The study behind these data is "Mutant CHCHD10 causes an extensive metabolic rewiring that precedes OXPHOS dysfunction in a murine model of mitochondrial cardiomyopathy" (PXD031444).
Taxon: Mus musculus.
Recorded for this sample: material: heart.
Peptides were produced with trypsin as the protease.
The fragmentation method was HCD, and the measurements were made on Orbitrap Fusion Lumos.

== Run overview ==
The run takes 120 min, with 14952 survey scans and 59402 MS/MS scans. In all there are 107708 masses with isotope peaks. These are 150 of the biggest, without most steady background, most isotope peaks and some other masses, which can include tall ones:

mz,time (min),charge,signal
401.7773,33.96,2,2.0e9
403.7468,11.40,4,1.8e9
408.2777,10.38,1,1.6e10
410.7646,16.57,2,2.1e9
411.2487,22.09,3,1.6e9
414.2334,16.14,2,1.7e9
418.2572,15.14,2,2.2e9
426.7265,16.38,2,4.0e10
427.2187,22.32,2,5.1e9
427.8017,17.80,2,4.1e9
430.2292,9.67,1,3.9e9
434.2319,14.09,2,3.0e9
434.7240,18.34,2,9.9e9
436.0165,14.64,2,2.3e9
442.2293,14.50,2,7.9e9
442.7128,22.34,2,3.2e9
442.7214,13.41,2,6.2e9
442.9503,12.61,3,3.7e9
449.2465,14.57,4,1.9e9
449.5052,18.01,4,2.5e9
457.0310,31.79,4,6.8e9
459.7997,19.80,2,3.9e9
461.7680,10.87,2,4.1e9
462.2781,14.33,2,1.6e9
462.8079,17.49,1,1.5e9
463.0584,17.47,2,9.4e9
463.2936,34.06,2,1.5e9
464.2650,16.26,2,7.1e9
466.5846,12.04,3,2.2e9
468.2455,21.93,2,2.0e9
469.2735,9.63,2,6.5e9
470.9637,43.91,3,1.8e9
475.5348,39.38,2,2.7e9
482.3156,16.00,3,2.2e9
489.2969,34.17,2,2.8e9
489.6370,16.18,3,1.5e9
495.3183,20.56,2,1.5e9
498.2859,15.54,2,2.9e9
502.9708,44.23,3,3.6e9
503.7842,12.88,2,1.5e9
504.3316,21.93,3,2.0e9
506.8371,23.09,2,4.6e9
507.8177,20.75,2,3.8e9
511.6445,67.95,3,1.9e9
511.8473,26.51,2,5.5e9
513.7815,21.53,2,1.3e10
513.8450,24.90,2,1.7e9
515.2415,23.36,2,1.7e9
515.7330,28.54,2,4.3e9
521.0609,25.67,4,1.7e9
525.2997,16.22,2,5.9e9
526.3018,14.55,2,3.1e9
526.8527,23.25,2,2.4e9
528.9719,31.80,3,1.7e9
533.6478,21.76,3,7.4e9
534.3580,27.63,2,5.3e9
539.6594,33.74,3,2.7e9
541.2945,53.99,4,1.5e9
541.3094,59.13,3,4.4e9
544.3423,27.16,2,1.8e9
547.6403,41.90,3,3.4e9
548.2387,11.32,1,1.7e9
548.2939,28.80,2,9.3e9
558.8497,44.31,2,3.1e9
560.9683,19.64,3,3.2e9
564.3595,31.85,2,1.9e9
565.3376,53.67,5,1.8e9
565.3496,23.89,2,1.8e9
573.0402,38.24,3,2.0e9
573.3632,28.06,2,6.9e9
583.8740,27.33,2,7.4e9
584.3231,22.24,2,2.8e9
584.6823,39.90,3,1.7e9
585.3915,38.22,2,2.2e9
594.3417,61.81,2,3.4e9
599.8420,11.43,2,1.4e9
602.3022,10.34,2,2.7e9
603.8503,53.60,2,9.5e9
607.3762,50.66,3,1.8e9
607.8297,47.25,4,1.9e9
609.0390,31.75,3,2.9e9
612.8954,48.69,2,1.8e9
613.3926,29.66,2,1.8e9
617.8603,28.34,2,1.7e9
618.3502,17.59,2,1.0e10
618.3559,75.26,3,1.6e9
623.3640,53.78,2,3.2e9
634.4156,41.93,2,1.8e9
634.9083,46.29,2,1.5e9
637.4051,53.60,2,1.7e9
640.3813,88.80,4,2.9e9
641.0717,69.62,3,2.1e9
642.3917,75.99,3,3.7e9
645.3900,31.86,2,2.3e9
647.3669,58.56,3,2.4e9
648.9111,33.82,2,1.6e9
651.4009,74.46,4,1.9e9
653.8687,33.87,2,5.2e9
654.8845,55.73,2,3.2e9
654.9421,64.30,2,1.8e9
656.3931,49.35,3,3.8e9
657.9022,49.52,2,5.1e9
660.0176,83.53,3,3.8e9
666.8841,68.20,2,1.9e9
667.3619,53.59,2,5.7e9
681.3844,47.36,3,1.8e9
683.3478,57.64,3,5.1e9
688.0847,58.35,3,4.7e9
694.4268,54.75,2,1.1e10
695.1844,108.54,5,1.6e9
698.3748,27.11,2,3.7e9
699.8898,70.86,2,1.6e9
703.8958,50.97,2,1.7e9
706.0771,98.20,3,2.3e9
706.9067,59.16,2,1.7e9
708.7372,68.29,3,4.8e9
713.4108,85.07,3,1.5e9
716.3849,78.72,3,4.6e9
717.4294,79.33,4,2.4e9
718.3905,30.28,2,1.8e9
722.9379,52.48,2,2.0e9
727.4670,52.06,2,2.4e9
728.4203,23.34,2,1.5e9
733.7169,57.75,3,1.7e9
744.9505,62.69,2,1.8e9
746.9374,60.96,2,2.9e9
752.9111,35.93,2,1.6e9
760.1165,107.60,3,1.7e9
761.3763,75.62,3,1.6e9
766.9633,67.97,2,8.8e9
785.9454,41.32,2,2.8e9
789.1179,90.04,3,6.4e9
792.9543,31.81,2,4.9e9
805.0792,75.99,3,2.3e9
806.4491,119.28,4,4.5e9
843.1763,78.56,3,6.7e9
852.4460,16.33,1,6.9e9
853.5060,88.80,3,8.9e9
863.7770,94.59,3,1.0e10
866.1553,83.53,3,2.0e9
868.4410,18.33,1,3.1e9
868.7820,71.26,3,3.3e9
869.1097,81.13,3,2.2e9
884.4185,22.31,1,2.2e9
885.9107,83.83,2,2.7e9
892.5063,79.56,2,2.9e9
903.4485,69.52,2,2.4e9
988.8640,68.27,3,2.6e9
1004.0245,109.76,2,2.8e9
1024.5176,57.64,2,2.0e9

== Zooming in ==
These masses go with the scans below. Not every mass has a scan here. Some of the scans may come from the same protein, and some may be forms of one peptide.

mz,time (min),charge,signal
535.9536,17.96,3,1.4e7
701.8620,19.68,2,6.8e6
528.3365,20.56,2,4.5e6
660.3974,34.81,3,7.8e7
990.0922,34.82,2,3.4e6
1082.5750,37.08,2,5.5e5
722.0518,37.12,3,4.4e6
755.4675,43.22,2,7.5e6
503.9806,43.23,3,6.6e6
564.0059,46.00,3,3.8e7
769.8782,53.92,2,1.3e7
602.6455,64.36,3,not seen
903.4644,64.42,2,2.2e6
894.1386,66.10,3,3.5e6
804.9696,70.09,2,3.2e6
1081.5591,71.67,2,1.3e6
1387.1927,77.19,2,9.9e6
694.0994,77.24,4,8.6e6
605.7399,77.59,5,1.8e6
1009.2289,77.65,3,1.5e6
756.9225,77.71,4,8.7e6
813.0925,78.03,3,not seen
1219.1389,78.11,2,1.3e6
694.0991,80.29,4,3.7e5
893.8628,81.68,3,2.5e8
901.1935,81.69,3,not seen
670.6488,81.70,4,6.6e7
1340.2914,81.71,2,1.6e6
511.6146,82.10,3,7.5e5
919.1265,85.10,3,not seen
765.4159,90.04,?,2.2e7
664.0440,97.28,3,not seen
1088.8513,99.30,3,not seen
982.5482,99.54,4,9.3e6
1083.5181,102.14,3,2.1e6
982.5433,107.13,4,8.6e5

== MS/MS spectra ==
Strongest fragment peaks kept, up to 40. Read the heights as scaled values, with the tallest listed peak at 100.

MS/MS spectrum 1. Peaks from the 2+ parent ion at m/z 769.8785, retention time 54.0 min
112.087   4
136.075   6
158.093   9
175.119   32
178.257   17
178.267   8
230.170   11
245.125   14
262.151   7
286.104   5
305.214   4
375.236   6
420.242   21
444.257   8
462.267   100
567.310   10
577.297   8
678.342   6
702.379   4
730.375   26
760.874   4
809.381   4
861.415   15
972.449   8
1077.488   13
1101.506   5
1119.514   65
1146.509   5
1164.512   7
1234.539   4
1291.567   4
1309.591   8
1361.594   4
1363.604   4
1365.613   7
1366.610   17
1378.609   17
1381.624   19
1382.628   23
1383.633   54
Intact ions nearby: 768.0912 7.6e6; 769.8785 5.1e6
Match: [+304.2071]-DFYMTDSISR
P(correct): 99%
Close rivals: none
Source protein: NADH-ubiquinone oxidoreductase 75 kDa subunit, mitochondrial (Ndufs1, Q91VD9)
Assigned peaks: immonium R-NH3 = 112.087, immonium Y = 136.075, y1-NH3 = 158.093, y1 = 175.119, y2-NH3 = 245.125, y2 = 262.151, tag ion = 305.214, y3 = 375.236, b1 = 420.242, y4-H2O = 444.257, y4 = 462.267, b2 = 567.310, y5 = 577.297, y6 = 678.342, a3 = 702.379, b3 = 730.375, prec-H2O^2+ = 760.874, y7 = 809.381, b4 = 861.415, y8 = 972.449, b6 = 1077.488, y9-H2O = 1101.506, y9 = 1119.514, b7-H2O = 1146.509, b7 = 1164.512

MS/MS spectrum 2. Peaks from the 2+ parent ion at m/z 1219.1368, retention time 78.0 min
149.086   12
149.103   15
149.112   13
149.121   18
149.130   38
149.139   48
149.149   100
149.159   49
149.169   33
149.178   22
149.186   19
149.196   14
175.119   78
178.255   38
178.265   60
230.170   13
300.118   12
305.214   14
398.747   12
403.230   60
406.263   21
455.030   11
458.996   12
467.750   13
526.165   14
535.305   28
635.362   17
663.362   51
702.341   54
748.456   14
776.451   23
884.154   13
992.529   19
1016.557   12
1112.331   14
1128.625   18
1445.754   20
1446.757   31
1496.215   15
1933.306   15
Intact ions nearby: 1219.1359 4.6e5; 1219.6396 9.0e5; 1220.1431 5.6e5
Match: [+304.2071]-TEQLTDSTEISLLPSDIDR
P(correct): 99%
Close rivals: none
Source protein: Glycerol-3-phosphate dehydrogenase, mitochondrial (Gpd2, Q64521)
Assigned peaks: y1 = 175.119, internal-PSD = 300.118, tag ion = 305.214, y3 = 403.230, b1 = 406.263, b2 = 535.305, a3 = 635.362, b3 = 663.362, y6 = 702.341, a4 = 748.456, b4 = 776.451, b6 = 992.529, y10 = 1128.625, y13 = 1445.754, y13 isotope = 1446.757

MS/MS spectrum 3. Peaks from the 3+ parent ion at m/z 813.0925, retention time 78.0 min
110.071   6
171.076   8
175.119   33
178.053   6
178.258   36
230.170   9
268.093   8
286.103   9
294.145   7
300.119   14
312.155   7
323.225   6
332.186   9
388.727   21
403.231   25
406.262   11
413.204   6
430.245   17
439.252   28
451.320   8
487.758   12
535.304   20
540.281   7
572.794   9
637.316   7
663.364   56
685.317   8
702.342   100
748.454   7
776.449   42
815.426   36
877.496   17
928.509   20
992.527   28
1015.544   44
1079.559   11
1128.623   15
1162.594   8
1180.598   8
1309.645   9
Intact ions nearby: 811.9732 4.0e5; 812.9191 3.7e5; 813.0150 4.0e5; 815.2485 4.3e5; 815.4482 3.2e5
The same neutral mass as scan 2, at another charge and at about the same time. Recurring here: that scan's b2, b3, b4, b6, y1, y3, y6 and y10.
Match: [+304.2071]-TEQLTDSTEISLLPSDIDR
P(correct): 99%
Close rivals: none
Source protein: Glycerol-3-phosphate dehydrogenase, mitochondrial (Gpd2, Q64521)
Assigned peaks: y1 = 175.119, y5-H2O^2+ = 294.145, internal-PSD = 300.119, y3 = 403.231, b1 = 406.262, internal-LPSD = 413.204, b2 = 535.304, b3 = 663.364, y6-NH3 = 685.317, y6 = 702.342, a4 = 748.454, b4 = 776.449, y7 = 815.426, b5 = 877.496, y8 = 928.509, b6 = 992.527, y9 = 1015.544, b7 = 1079.559, y10 = 1128.623, b8-H2O = 1162.594, b8 = 1180.598, b9 = 1309.645

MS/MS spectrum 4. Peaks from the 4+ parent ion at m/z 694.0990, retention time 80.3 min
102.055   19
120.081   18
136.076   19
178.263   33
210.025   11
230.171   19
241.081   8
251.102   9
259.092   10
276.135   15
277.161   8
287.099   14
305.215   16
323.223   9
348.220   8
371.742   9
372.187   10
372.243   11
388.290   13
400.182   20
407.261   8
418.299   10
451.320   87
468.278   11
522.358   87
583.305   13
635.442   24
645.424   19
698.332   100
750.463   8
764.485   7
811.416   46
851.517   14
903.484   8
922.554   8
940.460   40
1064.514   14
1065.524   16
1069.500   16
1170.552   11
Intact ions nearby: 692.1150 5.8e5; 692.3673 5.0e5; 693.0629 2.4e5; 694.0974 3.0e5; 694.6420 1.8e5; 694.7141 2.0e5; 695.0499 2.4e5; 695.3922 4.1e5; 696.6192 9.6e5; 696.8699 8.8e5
Match: [+304.2071]-YDDIEETN[+0.9840]YFQQASELAK[+304.2071]
P(correct): 55%
Close rivals: [+304.2071]-YDDIEETNYFQ[+0.9840]QASELAK[+304.2071] (20%); [+304.2071]-YDDIEETNYFQQ[+0.9840]ASELAK[+304.2071] (15%); something else (10%)
Source protein: NADH-ubiquinone oxidoreductase 75 kDa subunit, mitochondrial (Ndufs1, Q91VD9)
Assigned peaks, taking the likeliest candidate: immonium E = 102.055, immonium F = 120.081, immonium Y = 136.076, internal-EE-H2O = 241.081, internal-EE = 259.092, internal-FQ = 276.135, tag ion = 305.215, y1 = 451.320, b1 = 468.278, y2 = 522.358, b2 = 583.305, y3 = 635.442, b3 = 698.332, y4 = 764.485, b4 = 811.416, y5 = 851.517, y6 = 922.554, b5 = 940.460, b6 = 1069.500, b7 = 1170.552

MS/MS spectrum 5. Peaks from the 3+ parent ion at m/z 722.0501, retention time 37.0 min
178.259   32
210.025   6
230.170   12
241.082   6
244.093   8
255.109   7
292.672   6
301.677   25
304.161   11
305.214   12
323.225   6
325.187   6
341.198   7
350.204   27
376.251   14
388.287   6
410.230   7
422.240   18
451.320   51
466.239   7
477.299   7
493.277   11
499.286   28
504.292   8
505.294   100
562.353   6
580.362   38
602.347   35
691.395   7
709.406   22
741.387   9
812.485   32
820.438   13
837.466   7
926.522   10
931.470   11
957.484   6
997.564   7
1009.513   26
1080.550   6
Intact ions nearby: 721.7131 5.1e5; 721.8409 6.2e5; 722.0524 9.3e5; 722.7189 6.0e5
Match: [+304.2071]-AEPPLNASAGDQEEK[+304.2071]
P(correct): 99%
Close rivals: none
Source protein: Hypoxia up-regulated protein 1 (Hyou1, Q9JKR6)
Assigned peaks: internal-DQ = 244.093, tag ion = 305.214, internal-PLN = 325.187, b1 = 376.251, y4-H2O^2+ = 410.230, internal-PPLN = 422.240, y1 = 451.320, a2 = 477.299, internal-PPLNA = 493.277, b2 = 505.294, y2-H2O = 562.353, y2 = 580.362, b3 = 602.347, y3-H2O = 691.395, y3 = 709.406, b5 = 812.485, y4-NH3 = 820.438, y4 = 837.466, b6 = 926.522, b7 = 997.564, y6 = 1009.513, y7 = 1080.550

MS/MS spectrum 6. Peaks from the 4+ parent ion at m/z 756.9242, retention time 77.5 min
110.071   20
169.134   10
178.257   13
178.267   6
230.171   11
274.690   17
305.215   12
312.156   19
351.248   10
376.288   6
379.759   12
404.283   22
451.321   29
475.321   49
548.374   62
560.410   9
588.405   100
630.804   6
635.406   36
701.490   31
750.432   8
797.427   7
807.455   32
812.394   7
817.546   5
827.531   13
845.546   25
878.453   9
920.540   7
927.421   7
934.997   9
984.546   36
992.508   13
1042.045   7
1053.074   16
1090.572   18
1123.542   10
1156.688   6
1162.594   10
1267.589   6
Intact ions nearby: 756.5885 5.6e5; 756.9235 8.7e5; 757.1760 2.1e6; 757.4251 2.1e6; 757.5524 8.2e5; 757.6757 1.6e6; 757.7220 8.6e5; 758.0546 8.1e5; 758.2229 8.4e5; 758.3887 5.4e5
Match: [+304.2071]-VALIGSPVDLTYRYDHLGDSPK[+304.2071]
P(correct): 99%
Close rivals: none
Source protein: NADH-ubiquinone oxidoreductase 75 kDa subunit, mitochondrial (Ndufs1, Q91VD9)
Assigned peaks: immonium H = 110.071, y2^2+ = 274.690, tag ion = 305.215, internal-PVD = 312.156, a1 = 376.288, b1 = 404.283, y1 = 451.321, b2 = 475.321, y2 = 548.374, a3 = 560.410, b3 = 588.405, y3 = 635.406, b4 = 701.490, y4 = 750.432, b19^3+ = 797.427, y5 = 807.455, a6 = 817.546, b6-H2O = 827.531, b6 = 845.546, y12^2+ = 878.453, y6 = 920.540, y13^2+ = 934.997, b15^2+ = 984.546, y14^2+ = 992.508, y15^2+ = 1042.045, b16^2+ = 1053.074, y16^2+ = 1090.572, b9 = 1156.688, y18^2+ = 1162.594

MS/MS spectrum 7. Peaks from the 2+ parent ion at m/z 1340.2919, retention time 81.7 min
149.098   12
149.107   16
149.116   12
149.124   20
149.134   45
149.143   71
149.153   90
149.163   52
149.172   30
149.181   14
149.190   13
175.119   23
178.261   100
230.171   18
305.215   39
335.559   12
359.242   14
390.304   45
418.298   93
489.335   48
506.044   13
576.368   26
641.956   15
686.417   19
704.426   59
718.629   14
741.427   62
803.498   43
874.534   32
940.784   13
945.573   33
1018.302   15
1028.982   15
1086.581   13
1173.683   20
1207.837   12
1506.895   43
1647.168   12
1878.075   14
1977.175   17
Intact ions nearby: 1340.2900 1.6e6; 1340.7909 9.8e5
Match: [+304.2071]-IASQVAALDLGYK[+304.2071]PGVEAIR
P(correct): 99%
Close rivals: none
Source protein: NADH-ubiquinone oxidoreductase 75 kDa subunit, mitochondrial (Ndufs1, Q91VD9)
Assigned peaks: y1 = 175.119, tag ion = 305.215, y3 = 359.242, a1 = 390.304, b1 = 418.298, b2 = 489.335, b3 = 576.368, b4-H2O = 686.417, b4 = 704.426, y7 = 741.427, b5 = 803.498, b6 = 874.534, b7 = 945.573, b9 = 1173.683, y11 = 1506.895

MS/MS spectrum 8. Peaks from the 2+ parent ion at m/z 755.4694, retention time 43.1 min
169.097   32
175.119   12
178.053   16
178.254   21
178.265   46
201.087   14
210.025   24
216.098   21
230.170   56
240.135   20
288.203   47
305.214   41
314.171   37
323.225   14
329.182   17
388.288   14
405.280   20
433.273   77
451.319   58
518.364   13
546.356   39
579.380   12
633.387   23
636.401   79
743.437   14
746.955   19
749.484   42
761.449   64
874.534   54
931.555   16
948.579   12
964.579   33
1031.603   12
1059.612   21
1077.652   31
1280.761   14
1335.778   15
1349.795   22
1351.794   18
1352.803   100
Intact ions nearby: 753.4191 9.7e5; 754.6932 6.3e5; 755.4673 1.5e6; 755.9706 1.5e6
Match: [+304.2071]-QLSQLGQK[+304.2071]
P(correct): 99%
Close rivals: none
Source protein: Sec1 family domain-containing protein 1 (Scfd1, Q8BRF7)
Assigned peaks: internal-SQ = 216.098, tag ion = 305.214, internal-LSQ = 329.182, a1 = 405.280, b1 = 433.273, y1 = 451.319, a2 = 518.364, b2 = 546.356, y2 = 579.380, b3 = 633.387, y3 = 636.401, b4-H2O = 743.437, prec-NH3^2+ = 746.955, y4 = 749.484, b4 = 761.449, b5 = 874.534, b6 = 931.555, y6 = 964.579, b7 = 1059.612, y7 = 1077.652

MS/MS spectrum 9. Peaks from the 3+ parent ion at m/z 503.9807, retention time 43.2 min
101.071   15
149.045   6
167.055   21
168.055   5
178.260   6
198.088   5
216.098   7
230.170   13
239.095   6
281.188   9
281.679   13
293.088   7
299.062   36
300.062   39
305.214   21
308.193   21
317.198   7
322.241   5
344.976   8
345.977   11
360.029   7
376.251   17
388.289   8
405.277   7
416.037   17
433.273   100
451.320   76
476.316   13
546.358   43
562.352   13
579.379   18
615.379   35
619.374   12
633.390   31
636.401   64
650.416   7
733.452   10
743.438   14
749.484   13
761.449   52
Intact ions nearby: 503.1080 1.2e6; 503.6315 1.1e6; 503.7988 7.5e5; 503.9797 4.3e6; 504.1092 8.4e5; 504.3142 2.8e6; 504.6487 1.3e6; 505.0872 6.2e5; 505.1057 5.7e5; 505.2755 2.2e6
The same neutral mass as scan 8, at another charge and at about the same time. The peaks in common include that scan's b1, b2, b3, b4, y1, y2, y3 and y4.
Match: [+304.2071]-QLSQLGQK[+304.2071]
P(correct): 99%
Close rivals: none
Source protein: Sec1 family domain-containing protein 1 (Scfd1, Q8BRF7)
Assigned peaks: immonium Q = 101.071, internal-SQ-H2O = 198.088, internal-SQ = 216.098, y2-NH3^2+ = 281.679, tag ion = 305.214, a1 = 405.277, b1 = 433.273, y1 = 451.320, b2 = 546.358, y2-NH3 = 562.352, y2 = 579.379, b3-H2O = 615.379, y3-NH3 = 619.374, b3 = 633.390, y3 = 636.401, a4 = 733.452, b4-H2O = 743.438, y4 = 749.484, b4 = 761.449

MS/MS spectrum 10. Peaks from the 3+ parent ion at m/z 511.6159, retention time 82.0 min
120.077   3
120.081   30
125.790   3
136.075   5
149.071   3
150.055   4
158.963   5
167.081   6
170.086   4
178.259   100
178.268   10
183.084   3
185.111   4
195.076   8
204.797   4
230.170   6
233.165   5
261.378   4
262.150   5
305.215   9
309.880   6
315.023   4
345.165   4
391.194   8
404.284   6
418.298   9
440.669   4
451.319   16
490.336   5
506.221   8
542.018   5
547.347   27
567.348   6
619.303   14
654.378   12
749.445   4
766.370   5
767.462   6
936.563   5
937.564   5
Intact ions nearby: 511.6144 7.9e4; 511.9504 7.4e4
Match: [+304.2071]-VYSLFLDESR
P(correct): 99%
Close rivals: none
Source protein: RuvB-like 2 (Ruvbl2, Q9WTM5)
Assigned peaks: immonium F = 120.081, immonium Y = 136.075, y2 = 262.150, tag ion = 305.215, y3 = 391.194, b1 = 404.284, y4 = 506.221, b2 = 567.348, y5 = 619.303, b3 = 654.378, b4-H2O = 749.445, y6 = 766.370, b4 = 767.462

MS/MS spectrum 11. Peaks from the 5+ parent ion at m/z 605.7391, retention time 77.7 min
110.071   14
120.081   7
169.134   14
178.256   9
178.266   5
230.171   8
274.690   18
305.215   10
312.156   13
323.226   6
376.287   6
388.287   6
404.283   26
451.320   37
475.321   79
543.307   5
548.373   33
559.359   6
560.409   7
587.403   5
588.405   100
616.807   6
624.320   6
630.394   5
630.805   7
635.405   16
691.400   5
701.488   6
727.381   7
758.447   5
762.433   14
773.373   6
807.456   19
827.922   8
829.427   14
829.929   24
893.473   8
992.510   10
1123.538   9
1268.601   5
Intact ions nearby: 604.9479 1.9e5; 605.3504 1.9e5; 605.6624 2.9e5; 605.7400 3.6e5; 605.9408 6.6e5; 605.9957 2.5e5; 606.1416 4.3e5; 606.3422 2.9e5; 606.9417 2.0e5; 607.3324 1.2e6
Same neutral mass as scan 6, in a different charge state and at about the same time. Recurring here: scan 6's b3, b4, y1, y2, y2^2+, y3, y5 and y14^2+.
Match: [+304.2071]-VALIGSPVDLTYRYDHLGDSPK[+304.2071]
P(correct): 99%
Close rivals: none
Source protein: NADH-ubiquinone oxidoreductase 75 kDa subunit, mitochondrial (Ndufs1, Q91VD9)
Assigned peaks: immonium H = 110.071, y2^2+ = 274.690, tag ion = 305.215, internal-PVD = 312.156, a1 = 376.287, b1 = 404.283, y1 = 451.320, b2 = 475.321, y2 = 548.373, a3 = 560.409, b3 = 588.405, y3 = 635.405, b4 = 701.488, y16^3+ = 727.381, y5 = 807.456, y11^2+ = 827.922, y14^2+ = 992.510

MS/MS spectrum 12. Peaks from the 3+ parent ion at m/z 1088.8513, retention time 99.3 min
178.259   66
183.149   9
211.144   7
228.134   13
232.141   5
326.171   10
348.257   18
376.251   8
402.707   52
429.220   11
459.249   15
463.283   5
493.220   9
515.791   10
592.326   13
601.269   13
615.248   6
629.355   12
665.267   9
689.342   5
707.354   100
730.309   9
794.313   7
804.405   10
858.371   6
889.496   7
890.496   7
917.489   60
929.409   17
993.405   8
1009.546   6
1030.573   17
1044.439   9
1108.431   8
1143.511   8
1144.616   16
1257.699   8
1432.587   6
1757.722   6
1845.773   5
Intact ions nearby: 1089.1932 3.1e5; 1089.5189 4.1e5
Match: [+304.2071]-ASEDPLLNLVSPLDC[+57.0215]EVDAQEGDNM[+15.9949]GR
P(correct): 99%
Close rivals: none
Source protein: Probable aminopeptidase NPEPL1 (Npepl1, Q6NSR8)
Assigned peaks: internal-PL-CO = 183.149, internal-PL = 211.144, internal-LN = 228.134, y2 = 232.141, internal-DPL = 326.171, a1 = 348.257, b1 = 376.251, y4-CH4SO = 429.220, b2 = 463.283, y4 = 493.220, b3 = 592.326, y6-CH4SO = 601.269, internal-PLDC[+57.0215]E = 615.248, y6 = 665.267, b4-H2O = 689.342, b4 = 707.354, y7-CH4SO = 730.309, y7 = 794.313, b5 = 804.405, y8-CH4SO = 858.371, a6 = 889.496, a6 isotope = 890.496, b6 = 917.489, y9-CH4SO = 929.409, y9 = 993.405, b7 = 1030.573, y10-CH4SO = 1044.439, y10 = 1108.431, b8 = 1144.616, b9 = 1257.699

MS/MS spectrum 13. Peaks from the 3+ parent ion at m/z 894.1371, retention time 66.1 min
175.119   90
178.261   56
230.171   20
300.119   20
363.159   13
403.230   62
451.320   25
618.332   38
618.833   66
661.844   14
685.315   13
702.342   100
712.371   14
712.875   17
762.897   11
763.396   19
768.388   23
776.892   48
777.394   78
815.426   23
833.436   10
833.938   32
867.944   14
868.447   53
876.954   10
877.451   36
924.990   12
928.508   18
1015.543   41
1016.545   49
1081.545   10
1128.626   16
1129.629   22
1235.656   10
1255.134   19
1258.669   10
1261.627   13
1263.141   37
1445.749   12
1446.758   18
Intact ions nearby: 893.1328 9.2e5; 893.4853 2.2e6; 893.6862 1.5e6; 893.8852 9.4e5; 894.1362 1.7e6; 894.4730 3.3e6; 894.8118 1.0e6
Compared with scan 2, this peptide measures about 243.13 Da heavier. Shared peaks include scan 2's y1, y3, y6, y10 and y13. Shifted by that mass: scan 2's b6 to 1235.656 (b8 here).
Match: [+304.2071]-SRTEQLTDSTEISLLPSDIDR
P(correct): 99%
Close rivals: none
Source protein: Glycerol-3-phosphate dehydrogenase, mitochondrial (Gpd2, Q64521)
Assigned peaks: y1 = 175.119, internal-PSD = 300.119, y3 = 403.230, b8^2+ = 618.332, b9^2+ = 661.844, y6-NH3 = 685.315, y6 = 702.342, b10^2+ = 712.371, b10^2+ isotope = 712.875, b11^2+ = 776.892, b11^2+ isotope = 777.394, y7 = 815.426, b12^2+ = 833.436, b13-H2O^2+ = 867.944, b13^2+ = 876.954, y8 = 928.508, y9 = 1015.543, y9 isotope = 1016.545, y10 = 1128.626, y10 isotope = 1129.629, b8 = 1235.656, y13 = 1445.749, y13 isotope = 1446.758

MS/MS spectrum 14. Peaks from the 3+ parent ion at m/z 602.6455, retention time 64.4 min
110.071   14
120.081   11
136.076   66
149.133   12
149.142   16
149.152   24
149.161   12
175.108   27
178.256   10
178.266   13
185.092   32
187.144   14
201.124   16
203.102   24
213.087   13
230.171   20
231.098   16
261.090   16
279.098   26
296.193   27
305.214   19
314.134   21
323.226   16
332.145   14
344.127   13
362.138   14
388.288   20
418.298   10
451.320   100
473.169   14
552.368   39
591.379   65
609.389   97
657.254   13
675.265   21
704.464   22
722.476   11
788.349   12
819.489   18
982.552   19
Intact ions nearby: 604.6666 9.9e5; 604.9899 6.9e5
Match: TTEMETIYDLGTK[+304.2071]
P(correct): 99%
Close rivals: none
Source protein: RuvB-like 2 (Ruvbl2, Q9WTM5)
Assigned peaks: immonium Y = 136.076, a2 = 175.108, b2-H2O = 185.092, b2 = 203.102, internal-TE-H2O = 213.087, internal-TE = 231.098, internal-EM = 261.090, internal-YD = 279.098, y3-H2O^2+ = 296.193, tag ion = 305.214, b3-H2O = 314.134, b3 = 332.145, internal-TEM-H2O = 344.127, internal-TEM = 362.138, y1 = 451.320, y2 = 552.368, y3-H2O = 591.379, y3 = 609.389, b6-H2O = 675.265, y4-H2O = 704.464, y4 = 722.476, b7-H2O = 788.349, y5-H2O = 819.489, y6-H2O = 982.552

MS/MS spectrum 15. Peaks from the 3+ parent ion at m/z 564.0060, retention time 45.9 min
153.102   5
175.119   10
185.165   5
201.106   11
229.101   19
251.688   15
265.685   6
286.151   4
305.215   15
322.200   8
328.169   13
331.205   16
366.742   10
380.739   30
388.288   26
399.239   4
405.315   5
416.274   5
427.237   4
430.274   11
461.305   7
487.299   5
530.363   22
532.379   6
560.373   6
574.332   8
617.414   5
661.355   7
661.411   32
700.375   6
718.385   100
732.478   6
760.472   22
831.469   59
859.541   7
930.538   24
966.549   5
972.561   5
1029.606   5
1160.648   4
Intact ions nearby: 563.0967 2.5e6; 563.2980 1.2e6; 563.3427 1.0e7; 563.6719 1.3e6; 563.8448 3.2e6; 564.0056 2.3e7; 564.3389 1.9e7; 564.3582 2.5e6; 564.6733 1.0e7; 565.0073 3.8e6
Match: K[+304.2071]PMVVLGSSALQR
P(correct): 75%
Close rivals: [+304.2071]-KPMVVLGSSALQR (25%)
Same sequence; the site is what is uncertain.
Source protein: NADH-ubiquinone oxidoreductase 75 kDa subunit, mitochondrial (Ndufs1, Q91VD9)
Assigned peaks, taking the likeliest candidate: y1 = 175.119, internal-PM-CO = 201.106, internal-PM = 229.101, b2^2+ = 265.685, y2-NH3 = 286.151, tag ion = 305.215, b3-H2O^2+ = 322.200, internal-PMV = 328.169, b3^2+ = 331.205, b4^2+ = 380.739, y3-NH3 = 399.239, a1 = 405.315, internal-PMVV = 427.237, b5^2+ = 430.274, y4 = 487.299, b2 = 530.363, y5 = 574.332, y7-H2O = 700.375, y7 = 718.385, a4 = 732.478, b4 = 760.472, y8 = 831.469, b5 = 859.541, y9 = 930.538, y10 = 1029.606, y11 = 1160.648

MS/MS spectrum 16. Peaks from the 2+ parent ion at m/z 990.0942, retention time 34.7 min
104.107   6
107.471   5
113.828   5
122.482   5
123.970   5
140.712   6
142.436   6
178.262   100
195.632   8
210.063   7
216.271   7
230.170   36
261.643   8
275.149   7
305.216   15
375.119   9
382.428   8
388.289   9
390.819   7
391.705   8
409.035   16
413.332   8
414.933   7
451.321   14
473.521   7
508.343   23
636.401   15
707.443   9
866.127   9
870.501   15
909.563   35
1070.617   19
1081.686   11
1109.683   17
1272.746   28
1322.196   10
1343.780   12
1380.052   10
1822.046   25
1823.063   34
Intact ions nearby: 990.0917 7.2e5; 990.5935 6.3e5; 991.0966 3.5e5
Match: [+304.2071]-GK[+304.2071]DSLYAQGK[+304.2071]
P(correct): 99%
Close rivals: none
Source protein: Large ribosomal subunit protein eL42 (Rpl36a, P83882)
Assigned peaks: tag ion = 305.216, y1 = 451.321, y2 = 508.343, y3 = 636.401, y4 = 707.443, y5 = 870.501, b3 = 909.563, y7 = 1070.617, a5 = 1081.686, b5 = 1109.683, b6 = 1272.746, b7 = 1343.780

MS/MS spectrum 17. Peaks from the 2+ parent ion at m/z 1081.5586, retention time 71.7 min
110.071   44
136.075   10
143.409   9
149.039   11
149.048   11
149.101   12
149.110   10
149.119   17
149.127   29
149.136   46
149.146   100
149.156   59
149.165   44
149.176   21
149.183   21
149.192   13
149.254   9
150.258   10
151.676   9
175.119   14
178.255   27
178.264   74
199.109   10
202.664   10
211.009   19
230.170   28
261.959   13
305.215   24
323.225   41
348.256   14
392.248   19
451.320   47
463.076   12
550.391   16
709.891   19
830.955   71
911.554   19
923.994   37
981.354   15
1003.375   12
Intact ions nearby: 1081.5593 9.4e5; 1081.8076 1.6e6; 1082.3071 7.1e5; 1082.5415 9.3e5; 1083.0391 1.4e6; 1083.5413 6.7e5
Match: unknown

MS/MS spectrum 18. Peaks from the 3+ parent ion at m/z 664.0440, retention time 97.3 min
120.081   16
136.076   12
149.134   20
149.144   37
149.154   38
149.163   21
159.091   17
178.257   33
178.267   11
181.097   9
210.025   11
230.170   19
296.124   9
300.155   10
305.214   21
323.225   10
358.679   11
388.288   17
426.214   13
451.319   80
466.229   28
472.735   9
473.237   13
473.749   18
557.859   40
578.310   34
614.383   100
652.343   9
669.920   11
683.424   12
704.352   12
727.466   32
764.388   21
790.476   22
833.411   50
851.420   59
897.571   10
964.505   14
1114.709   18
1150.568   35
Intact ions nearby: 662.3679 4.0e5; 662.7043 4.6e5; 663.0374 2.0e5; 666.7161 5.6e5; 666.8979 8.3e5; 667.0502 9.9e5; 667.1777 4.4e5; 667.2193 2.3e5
Match: [+304.2071]-SADWSLEGLLYK[+304.2071]
P(correct): 99%
Close rivals: none
Source protein: Histone-arginine methyltransferase METTL23 (Mettl23, A2AA28)
Assigned peaks: immonium Y = 136.076, immonium W = 159.091, internal-LEG = 300.155, tag ion = 305.214, y1 = 451.319, b3 = 578.310, y2 = 614.383, y3 = 727.466, b4 = 764.388, b5-H2O = 833.411, b5 = 851.420, y5 = 897.571, b6 = 964.505, b8 = 1150.568

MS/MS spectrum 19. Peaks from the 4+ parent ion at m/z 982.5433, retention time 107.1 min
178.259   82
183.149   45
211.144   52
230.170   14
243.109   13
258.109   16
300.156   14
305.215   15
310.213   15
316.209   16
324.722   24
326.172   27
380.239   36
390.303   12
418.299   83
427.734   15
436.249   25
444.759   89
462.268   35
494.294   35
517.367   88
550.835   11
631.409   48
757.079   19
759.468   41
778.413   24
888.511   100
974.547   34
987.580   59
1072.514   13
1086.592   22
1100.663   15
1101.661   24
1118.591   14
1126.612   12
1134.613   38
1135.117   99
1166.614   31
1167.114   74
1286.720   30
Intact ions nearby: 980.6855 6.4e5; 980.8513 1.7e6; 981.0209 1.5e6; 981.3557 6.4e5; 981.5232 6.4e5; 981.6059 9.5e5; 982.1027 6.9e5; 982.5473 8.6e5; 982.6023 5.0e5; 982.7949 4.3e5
Match: [+304.2071]-LVNQEVLADPLVPPQLTIK[+304.2071]DFYM[+15.9949]TDSISR
P(correct): 90%
Close rivals: none
Source protein: NADH-ubiquinone oxidoreductase 75 kDa subunit, mitochondrial (Ndufs1, Q91VD9)
Assigned peaks: internal-LAD = 300.156, tag ion = 305.215, internal-PLV = 310.213, internal-DPL = 326.172, a1 = 390.303, b1 = 418.299, y4 = 462.268, b2 = 517.367, b3 = 631.409, b4 = 759.468, b5 = 888.511, b6 = 987.580, b7 = 1100.663, y17-CH4SO^2+ = 1134.613, y17-CH4SO^2+ isotope = 1135.117, y17^2+ = 1166.614, y17^2+ isotope = 1167.114, b9 = 1286.720

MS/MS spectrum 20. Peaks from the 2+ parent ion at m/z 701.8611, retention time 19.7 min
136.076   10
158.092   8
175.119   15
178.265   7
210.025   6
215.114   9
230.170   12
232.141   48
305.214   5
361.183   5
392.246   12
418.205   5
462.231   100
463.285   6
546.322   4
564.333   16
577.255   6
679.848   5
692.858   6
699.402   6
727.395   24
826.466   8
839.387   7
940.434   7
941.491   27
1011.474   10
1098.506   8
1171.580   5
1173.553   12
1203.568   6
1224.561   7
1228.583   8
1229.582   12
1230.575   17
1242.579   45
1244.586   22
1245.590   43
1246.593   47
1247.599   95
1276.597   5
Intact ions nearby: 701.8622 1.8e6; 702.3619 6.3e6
Match: [+304.2071]-SATYVN[+0.9840]TEGR
P(correct): 99%
Close rivals: none
Source protein: NADH-ubiquinone oxidoreductase 75 kDa subunit, mitochondrial (Ndufs1, Q91VD9)
Assigned peaks: immonium Y = 136.076, y1-NH3 = 158.092, y1 = 175.119, y2-NH3 = 215.114, y2 = 232.141, tag ion = 305.214, y3 = 361.183, b1 = 392.246, y4 = 462.231, b2 = 463.285, b3-H2O = 546.322, b3 = 564.333, y5 = 577.255, prec-H2O^2+ = 692.858, a4 = 699.402, b4 = 727.395, b5 = 826.466, y7 = 839.387, y8 = 940.434, b6 = 941.491, y9 = 1011.474, b8 = 1171.580

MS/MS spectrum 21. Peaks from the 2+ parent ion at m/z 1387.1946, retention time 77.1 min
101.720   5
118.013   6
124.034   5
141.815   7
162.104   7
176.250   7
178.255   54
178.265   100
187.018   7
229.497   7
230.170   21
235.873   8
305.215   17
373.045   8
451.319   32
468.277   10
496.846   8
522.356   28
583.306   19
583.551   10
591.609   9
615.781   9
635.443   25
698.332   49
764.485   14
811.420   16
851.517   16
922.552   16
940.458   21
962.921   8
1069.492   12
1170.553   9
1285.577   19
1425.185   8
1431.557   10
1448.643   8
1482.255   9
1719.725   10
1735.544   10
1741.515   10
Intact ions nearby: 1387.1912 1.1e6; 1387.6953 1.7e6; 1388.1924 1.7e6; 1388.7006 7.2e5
Match: [+304.2071]-YDDIEETN[+0.9840]YFQQASELAK[+304.2071]
P(correct): 90%
Close rivals: none
Source protein: NADH-ubiquinone oxidoreductase 75 kDa subunit, mitochondrial (Ndufs1, Q91VD9)
Assigned peaks: tag ion = 305.215, y1 = 451.319, b1 = 468.277, y2 = 522.356, b2 = 583.306, y3 = 635.443, b3 = 698.332, y4 = 764.485, b4 = 811.420, y5 = 851.517, y6 = 922.552, b5 = 940.458, b6 = 1069.492, b7 = 1170.553, b8 = 1285.577, b9 = 1448.643

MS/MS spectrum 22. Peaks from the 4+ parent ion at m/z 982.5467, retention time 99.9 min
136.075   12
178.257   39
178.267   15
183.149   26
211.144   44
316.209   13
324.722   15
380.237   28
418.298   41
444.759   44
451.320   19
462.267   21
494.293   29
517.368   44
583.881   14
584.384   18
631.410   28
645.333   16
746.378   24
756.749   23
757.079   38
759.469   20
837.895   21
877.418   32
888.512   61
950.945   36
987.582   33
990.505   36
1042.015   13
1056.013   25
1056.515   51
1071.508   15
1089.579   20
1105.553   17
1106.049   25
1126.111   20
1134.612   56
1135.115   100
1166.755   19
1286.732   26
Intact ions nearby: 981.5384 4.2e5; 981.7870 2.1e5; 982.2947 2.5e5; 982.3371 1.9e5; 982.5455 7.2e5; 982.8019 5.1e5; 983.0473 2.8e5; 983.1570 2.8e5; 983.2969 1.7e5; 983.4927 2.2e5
The same precursor as scan 19, but 7 min earlier. Recurring here: scan 19's b1, b2, b3, b4, b5, b6, b9 and y4.
Match: [+304.2071]-LVNQEVLADPLVPPQLTIK[+304.2071]DFYM[+15.9949]TDSISR
P(correct): 90%
Close rivals: none
Source protein: NADH-ubiquinone oxidoreductase 75 kDa subunit, mitochondrial (Ndufs1, Q91VD9)
Assigned peaks: immonium Y = 136.075, b1 = 418.298, y4 = 462.267, b2 = 517.368, b3 = 631.410, b4 = 759.469, b5 = 888.512, b6 = 987.582, y9-CH4SO = 1071.508, b9 = 1286.732

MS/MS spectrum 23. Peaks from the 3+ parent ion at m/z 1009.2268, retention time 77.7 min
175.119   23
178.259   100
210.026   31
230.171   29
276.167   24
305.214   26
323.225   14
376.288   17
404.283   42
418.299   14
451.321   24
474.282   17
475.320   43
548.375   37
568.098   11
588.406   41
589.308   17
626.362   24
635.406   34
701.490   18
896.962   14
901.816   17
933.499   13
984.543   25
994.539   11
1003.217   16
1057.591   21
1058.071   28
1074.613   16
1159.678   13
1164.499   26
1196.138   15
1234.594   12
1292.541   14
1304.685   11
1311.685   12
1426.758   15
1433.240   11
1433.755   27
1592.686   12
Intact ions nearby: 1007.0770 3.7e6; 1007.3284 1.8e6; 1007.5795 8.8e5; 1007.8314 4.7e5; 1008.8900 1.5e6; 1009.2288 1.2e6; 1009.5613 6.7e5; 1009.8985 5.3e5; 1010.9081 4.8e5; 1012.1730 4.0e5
Match: [+304.2071]-VALIGSPVDLTYRYDHLGDSPK[+304.2071] via the M+1 peak
P(correct): 90%
Close rivals: none
Source protein: NADH-ubiquinone oxidoreductase 75 kDa subunit, mitochondrial (Ndufs1, Q91VD9)
Assigned peaks: tag ion = 305.214, a1 = 376.288, b1 = 404.283, y1 = 451.321, b2 = 475.320, y2 = 548.375, b3 = 588.406, y3 = 635.406, b4 = 701.490, b15^2+ = 984.543, prec-NH3^3+ = 1003.217, y7 = 1057.591

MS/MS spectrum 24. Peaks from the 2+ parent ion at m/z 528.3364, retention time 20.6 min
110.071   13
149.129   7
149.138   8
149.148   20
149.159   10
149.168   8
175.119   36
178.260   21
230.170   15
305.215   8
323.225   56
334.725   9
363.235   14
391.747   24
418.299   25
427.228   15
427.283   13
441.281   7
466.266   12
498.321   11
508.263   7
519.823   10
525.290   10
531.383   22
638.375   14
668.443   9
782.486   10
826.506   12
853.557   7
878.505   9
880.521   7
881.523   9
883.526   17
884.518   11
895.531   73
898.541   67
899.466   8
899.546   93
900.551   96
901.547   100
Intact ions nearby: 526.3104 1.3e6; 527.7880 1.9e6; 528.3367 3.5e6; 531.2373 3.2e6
Match: [+304.2071]-LIHGGVR
P(correct): 99%
Close rivals: none
Source protein: Glycerol-3-phosphate dehydrogenase, mitochondrial (Gpd2, Q64521)
Assigned peaks: immonium H = 110.071, y1 = 175.119, tag ion = 305.215, b4^2+ = 363.235, b5^2+ = 391.747, b1 = 418.299, b6^2+ = 441.281, y5-NH3 = 508.263, prec-NH3^2+ = 519.823, y5 = 525.290, b2 = 531.383, y6 = 638.375, b3 = 668.443, b5 = 782.486

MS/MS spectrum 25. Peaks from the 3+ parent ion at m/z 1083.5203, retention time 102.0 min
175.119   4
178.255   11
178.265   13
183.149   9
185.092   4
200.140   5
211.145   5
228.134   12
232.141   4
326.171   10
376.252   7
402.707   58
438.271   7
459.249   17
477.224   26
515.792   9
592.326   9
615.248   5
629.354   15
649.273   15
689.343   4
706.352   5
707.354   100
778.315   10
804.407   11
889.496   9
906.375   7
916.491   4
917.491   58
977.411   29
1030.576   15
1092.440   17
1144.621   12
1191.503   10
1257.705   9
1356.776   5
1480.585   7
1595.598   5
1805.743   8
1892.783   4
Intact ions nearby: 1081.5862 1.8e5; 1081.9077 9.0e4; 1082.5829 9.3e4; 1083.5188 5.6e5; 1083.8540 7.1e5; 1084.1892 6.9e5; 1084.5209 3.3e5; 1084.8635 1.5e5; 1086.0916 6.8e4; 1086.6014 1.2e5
Against scan 12, this peptide measures about 15.99 Da lighter. The peaks in common include scan 12's b3, b4, b5, b6, b7, b8, b9 and y2. Moved by the same mass: that scan's y4 to 477.224, y6 to 649.273, y7 to 778.315, y9 to 977.411, y10 to 1092.440.
Match: [+304.2071]-ASEDPLLNLVSPLDC[+57.0215]EVDAQEGDNMGR
P(correct): 99%
Close rivals: none
Source protein: Probable aminopeptidase NPEPL1 (Npepl1, Q6NSR8)
Assigned peaks: y1 = 175.119, internal-PL-CO = 183.149, internal-SP = 185.092, internal-LN-CO = 200.140, internal-PL = 211.145, internal-LN = 228.134, y2 = 232.141, internal-DPL = 326.171, b1 = 376.252, internal-PLLN = 438.271, y4 = 477.224, b3 = 592.326, internal-PLDC[+57.0215]E = 615.248, y6 = 649.273, b4-H2O = 689.343, b4 = 707.354, y7 = 778.315, b5 = 804.407, a6 = 889.496, y8 = 906.375, b6 = 917.491, y9 = 977.411, b7 = 1030.576, y10 = 1092.440, b8 = 1144.621, y11 = 1191.503, b9 = 1257.705, b10 = 1356.776, y13 = 1480.585, y14 = 1595.598, y16 = 1805.743, y17 = 1892.783

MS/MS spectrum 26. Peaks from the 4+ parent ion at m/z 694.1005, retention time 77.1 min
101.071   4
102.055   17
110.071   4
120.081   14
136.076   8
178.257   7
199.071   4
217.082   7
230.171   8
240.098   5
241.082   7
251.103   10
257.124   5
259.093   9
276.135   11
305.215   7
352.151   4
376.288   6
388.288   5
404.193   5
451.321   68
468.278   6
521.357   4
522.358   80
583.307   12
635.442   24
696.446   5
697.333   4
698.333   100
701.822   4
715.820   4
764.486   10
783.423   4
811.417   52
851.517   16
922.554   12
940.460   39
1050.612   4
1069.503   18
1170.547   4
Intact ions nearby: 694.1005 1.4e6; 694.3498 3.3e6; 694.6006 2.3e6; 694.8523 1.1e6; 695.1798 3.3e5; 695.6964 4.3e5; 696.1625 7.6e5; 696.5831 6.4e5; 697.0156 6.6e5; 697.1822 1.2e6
Same neutral mass as scan 21, at another charge and at about the same time. Recurring here: that scan's b6, b7, y1, y2, y3, y4, y5 and y6.
Match: [+304.2071]-YDDIEETN[+0.9840]YFQQASELAK[+304.2071]
P(correct): 50%
Close rivals: [+304.2071]-YDDIEETNYFQQASELAK[+304.2071] via the M+1 peak (25%); [+304.2071]-YDDIEETNYFQ[+0.9840]QASELAK[+304.2071] (15%)
Source protein: NADH-ubiquinone oxidoreductase 75 kDa subunit, mitochondrial (Ndufs1, Q91VD9)
Assigned peaks, taking the likeliest candidate: immonium Q = 101.071, immonium E = 102.055, immonium F = 120.081, immonium Y = 136.076, internal-TN[+0.9840]-H2O = 199.071, internal-TN[+0.9840] = 217.082, internal-EE-H2O = 241.082, internal-QQ = 257.124, internal-EE = 259.093, internal-FQ = 276.135, tag ion = 305.215, internal-FQQ = 404.193, y1 = 451.321, b1 = 468.278, y2 = 522.358, b2 = 583.307, y3 = 635.442, b3 = 698.333, y4 = 764.486, a4 = 783.423, b4 = 811.417, y5 = 851.517, y6 = 922.554, b5 = 940.460, y7 = 1050.612, b6 = 1069.503, b7 = 1170.547

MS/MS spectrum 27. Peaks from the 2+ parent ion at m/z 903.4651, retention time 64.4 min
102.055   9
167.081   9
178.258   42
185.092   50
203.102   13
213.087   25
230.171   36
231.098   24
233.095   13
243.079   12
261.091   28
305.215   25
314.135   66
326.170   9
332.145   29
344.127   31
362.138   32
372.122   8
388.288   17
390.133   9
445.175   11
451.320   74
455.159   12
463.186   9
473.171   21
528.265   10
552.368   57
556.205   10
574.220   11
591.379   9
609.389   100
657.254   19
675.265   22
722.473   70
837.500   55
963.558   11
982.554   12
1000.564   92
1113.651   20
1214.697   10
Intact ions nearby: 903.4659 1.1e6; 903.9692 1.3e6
The same neutral mass as scan 14, in a different charge state and at about the same time. Shared peaks include scan 14's b2, b3, y1, y2, y3 and y4.
Match: TTEMETIYDLGTK[+304.2071]
P(correct): 99%
Close rivals: none
Source protein: RuvB-like 2 (Ruvbl2, Q9WTM5)
Assigned peaks: immonium E = 102.055, b2-H2O = 185.092, b2 = 203.102, internal-TE-H2O = 213.087, internal-TE = 231.098, internal-EM-CO = 233.095, internal-EM-H2O = 243.079, internal-EM = 261.091, tag ion = 305.215, b3-H2O = 314.135, b3 = 332.145, internal-TEM-H2O = 344.127, internal-TEM = 362.138, internal-EME-H2O = 372.122, internal-EME = 390.133, b4-H2O = 445.175, y1 = 451.320, b4 = 463.186, y2 = 552.368, b5-H2O = 574.220, y3-H2O = 591.379, y3 = 609.389, b6-H2O = 675.265, y4 = 722.473, y5 = 837.500, y6-H2O = 982.554, y6 = 1000.564, y7 = 1113.651, y8 = 1214.697

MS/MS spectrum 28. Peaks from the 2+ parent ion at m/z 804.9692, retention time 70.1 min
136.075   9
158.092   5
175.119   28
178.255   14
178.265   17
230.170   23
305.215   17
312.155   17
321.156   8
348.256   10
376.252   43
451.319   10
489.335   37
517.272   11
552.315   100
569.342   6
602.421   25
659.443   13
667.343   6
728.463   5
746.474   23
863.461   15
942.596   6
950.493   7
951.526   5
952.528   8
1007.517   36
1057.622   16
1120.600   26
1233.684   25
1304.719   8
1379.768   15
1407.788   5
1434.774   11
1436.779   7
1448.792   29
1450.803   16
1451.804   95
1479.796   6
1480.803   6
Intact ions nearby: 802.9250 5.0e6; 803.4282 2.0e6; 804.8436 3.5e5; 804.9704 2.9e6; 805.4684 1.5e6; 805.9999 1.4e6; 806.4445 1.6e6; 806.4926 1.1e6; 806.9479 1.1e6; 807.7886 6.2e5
Match: [+304.2071]-ALIGSPVDLTYR
P(correct): 99%
Close rivals: none
Source protein: NADH-ubiquinone oxidoreductase 75 kDa subunit, mitochondrial (Ndufs1, Q91VD9)
Assigned peaks: immonium Y = 136.075, y1-NH3 = 158.092, y1 = 175.119, tag ion = 305.215, internal-PVD = 312.155, y2-NH3 = 321.156, a1 = 348.256, b1 = 376.252, b2 = 489.335, y4 = 552.315, b3 = 602.421, b4 = 659.443, y5 = 667.343, b5-H2O = 728.463, b5 = 746.474, y7 = 863.461, b7 = 942.596, y8 = 950.493, y9 = 1007.517, b8 = 1057.622, y10 = 1120.600, y11 = 1233.684

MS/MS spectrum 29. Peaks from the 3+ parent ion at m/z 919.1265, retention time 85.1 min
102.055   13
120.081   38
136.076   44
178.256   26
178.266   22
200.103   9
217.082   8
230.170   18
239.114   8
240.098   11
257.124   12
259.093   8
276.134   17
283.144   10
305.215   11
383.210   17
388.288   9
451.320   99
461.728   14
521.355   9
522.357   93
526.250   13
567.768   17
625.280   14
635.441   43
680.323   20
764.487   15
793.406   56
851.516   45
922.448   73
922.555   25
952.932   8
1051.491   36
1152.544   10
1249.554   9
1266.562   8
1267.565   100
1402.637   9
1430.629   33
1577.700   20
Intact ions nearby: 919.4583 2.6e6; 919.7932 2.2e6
Compared with scan 21, this peptide measures about 18.02 Da lighter. Shared peaks include scan 21's y1, y2, y3, y4, y5 and y6. Shifted by that mass: scan 21's b8 to 1267.565, b9 to 1430.629.
Match: [+304.2071]-YDDIEETN[-17.0265]YFQQASELAK[+304.2071]
P(correct): 75%
Close rivals: something else (25%)
Source protein: NADH-ubiquinone oxidoreductase 75 kDa subunit, mitochondrial (Ndufs1, Q91VD9), if the peptide is right
Assigned peaks: immonium E = 102.055, immonium F = 120.081, immonium Y = 136.076, internal-QA = 200.103, internal-SE = 217.082, internal-QQ = 257.124, internal-EE = 259.093, internal-FQ = 276.134, tag ion = 305.215, y1 = 451.320, y2 = 522.357, y3 = 635.441, b3-H2O = 680.323, y4 = 764.487, y11^2+ = 793.406, y5 = 851.516, b5-H2O = 922.448, y6 = 922.555, b6-H2O = 1051.491, b7-H2O = 1152.544, b8-H2O = 1249.554, b8 = 1267.565, a9 = 1402.637, b9 = 1430.629, b10 = 1577.700

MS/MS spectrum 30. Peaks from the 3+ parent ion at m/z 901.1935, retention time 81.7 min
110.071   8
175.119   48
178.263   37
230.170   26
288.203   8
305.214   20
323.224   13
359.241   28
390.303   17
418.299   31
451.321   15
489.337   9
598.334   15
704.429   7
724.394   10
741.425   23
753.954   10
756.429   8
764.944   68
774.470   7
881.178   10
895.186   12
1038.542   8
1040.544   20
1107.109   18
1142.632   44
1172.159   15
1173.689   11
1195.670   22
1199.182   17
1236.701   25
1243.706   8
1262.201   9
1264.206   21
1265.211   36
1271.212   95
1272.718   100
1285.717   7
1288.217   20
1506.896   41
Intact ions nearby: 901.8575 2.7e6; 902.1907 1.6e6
Match: [+304.2071]-IASQVAALDLGYK[+304.2071]PGVEAIR + a sodium ion in place of a proton (+21.982 Da) (site open)
P(correct): 40%
Close rivals: something else (60%)
Source protein: NADH-ubiquinone oxidoreductase 75 kDa subunit, mitochondrial (Ndufs1, Q91VD9), if the peptide is right
Assigned peaks: y1 = 175.119, y2 = 288.203, tag ion = 305.214, y3 = 359.241, a1 = 390.303, b1 = 418.299, b2 = 489.337, b4 = 704.429, y7-NH3 = 724.394, y7 = 741.425, y11^2+ = 753.954, prec-H2O^3+ = 895.186, y18^2+ = 1107.109, y19^2+ = 1142.632, b17^2+ = 1172.159, b9 = 1195.670, b18-NH3^2+ = 1199.182, y11 = 1506.896

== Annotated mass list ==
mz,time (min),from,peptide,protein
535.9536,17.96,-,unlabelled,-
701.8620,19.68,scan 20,[+304.2071]-SATYVN[+0.9840]TEGR,Ndufs1
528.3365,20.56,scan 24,[+304.2071]-LIHGGVR,Gpd2
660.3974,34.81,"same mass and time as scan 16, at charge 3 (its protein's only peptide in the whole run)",[+304.2071]-GK[+304.2071]DSLYAQGK[+304.2071],Rpl36a (rests on one peptide)
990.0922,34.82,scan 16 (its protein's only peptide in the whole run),[+304.2071]-GK[+304.2071]DSLYAQGK[+304.2071],Rpl36a (rests on one peptide)
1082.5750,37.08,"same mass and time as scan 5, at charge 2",[+304.2071]-AEPPLNASAGDQEEK[+304.2071],Hyou1
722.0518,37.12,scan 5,[+304.2071]-AEPPLNASAGDQEEK[+304.2071],Hyou1
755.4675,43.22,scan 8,[+304.2071]-QLSQLGQK[+304.2071],Scfd1
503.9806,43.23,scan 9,[+304.2071]-QLSQLGQK[+304.2071],Scfd1
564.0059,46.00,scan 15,K[+304.2071]PMVVLGSSALQR (site uncertain),Ndufs1
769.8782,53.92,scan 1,[+304.2071]-DFYMTDSISR,Ndufs1
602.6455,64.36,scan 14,TTEMETIYDLGTK[+304.2071],Ruvbl2
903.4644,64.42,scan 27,TTEMETIYDLGTK[+304.2071],Ruvbl2
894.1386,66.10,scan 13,[+304.2071]-SRTEQLTDSTEISLLPSDIDR,Gpd2
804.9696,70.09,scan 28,[+304.2071]-ALIGSPVDLTYR,Ndufs1
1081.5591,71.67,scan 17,unlabelled,-
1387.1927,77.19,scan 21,[+304.2071]-YDDIEETN[+0.9840]YFQQASELAK[+304.2071],Ndufs1
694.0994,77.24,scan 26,[+304.2071]-YDDIEETN[+0.9840]YFQQASELAK[+304.2071] (modification uncertain),Ndufs1
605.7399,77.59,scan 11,[+304.2071]-VALIGSPVDLTYRYDHLGDSPK[+304.2071],Ndufs1
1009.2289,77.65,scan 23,[+304.2071]-VALIGSPVDLTYRYDHLGDSPK[+304.2071] via the M+1 peak,Ndufs1
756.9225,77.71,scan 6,[+304.2071]-VALIGSPVDLTYRYDHLGDSPK[+304.2071],Ndufs1
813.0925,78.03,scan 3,[+304.2071]-TEQLTDSTEISLLPSDIDR,Gpd2
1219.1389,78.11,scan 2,[+304.2071]-TEQLTDSTEISLLPSDIDR,Gpd2
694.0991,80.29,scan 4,[+304.2071]-YDDIEETN[+0.9840]YFQQASELAK[+304.2071] (uncertain),Ndufs1
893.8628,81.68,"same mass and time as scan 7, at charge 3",[+304.2071]-IASQVAALDLGYK[+304.2071]PGVEAIR,Ndufs1
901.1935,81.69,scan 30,[+304.2071]-IASQVAALDLGYK[+304.2071]PGVEAIR with a sodium ion in place of a proton (+21.982 Da) (unlocalised) (only a guess),"Ndufs1, if the peptide is right"
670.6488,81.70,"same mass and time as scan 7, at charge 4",[+304.2071]-IASQVAALDLGYK[+304.2071]PGVEAIR,Ndufs1
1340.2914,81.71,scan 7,[+304.2071]-IASQVAALDLGYK[+304.2071]PGVEAIR,Ndufs1
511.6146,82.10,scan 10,[+304.2071]-VYSLFLDESR,Ruvbl2
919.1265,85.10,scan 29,[+304.2071]-YDDIEETN[-17.0265]YFQQASELAK[+304.2071] (uncertain),"Ndufs1, if the peptide is right"
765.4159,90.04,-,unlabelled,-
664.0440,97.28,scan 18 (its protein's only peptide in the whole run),[+304.2071]-SADWSLEGLLYK[+304.2071],Mettl23 (rests on one peptide)
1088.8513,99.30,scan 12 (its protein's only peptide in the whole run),[+304.2071]-ASEDPLLNLVSPLDC[+57.0215]EVDAQEGDNM[+15.9949]GR,Npepl1 (rests on one peptide)
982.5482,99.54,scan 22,[+304.2071]-LVNQEVLADPLVPPQLTIK[+304.2071]DFYM[+15.9949]TDSISR,Ndufs1
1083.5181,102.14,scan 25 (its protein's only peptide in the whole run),[+304.2071]-ASEDPLLNLVSPLDC[+57.0215]EVDAQEGDNMGR,Npepl1 (rests on one peptide)
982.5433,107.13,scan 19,[+304.2071]-LVNQEVLADPLVPPQLTIK[+304.2071]DFYM[+15.9949]TDSISR,Ndufs1

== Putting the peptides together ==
- Scans 1, 4, 6, 7, 11, 15, 19, 20, 21, 22, 23, 26 and 28: 8 peptides of NADH-ubiquinone oxidoreductase 75 kDa subunit, mitochondrial (Ndufs1, Q91VD9). These scans cover residues 429-450, 471-483, 519-538, 593-602 and 656-702 of its 727 residues. Scans 29 and 30 may belong here too.
- Scans 2, 3, 13 and 24: 3 peptides of Glycerol-3-phosphate dehydrogenase, mitochondrial (Gpd2, Q64521). These scans cover residues 114-120 and 607-627 of its 727 residues.
- Scans 10, 14 and 27: 2 peptides of RuvB-like 2 (Ruvbl2, Q9WTM5). These scans cover residues 165-177 and 429-438 of its 463 residues.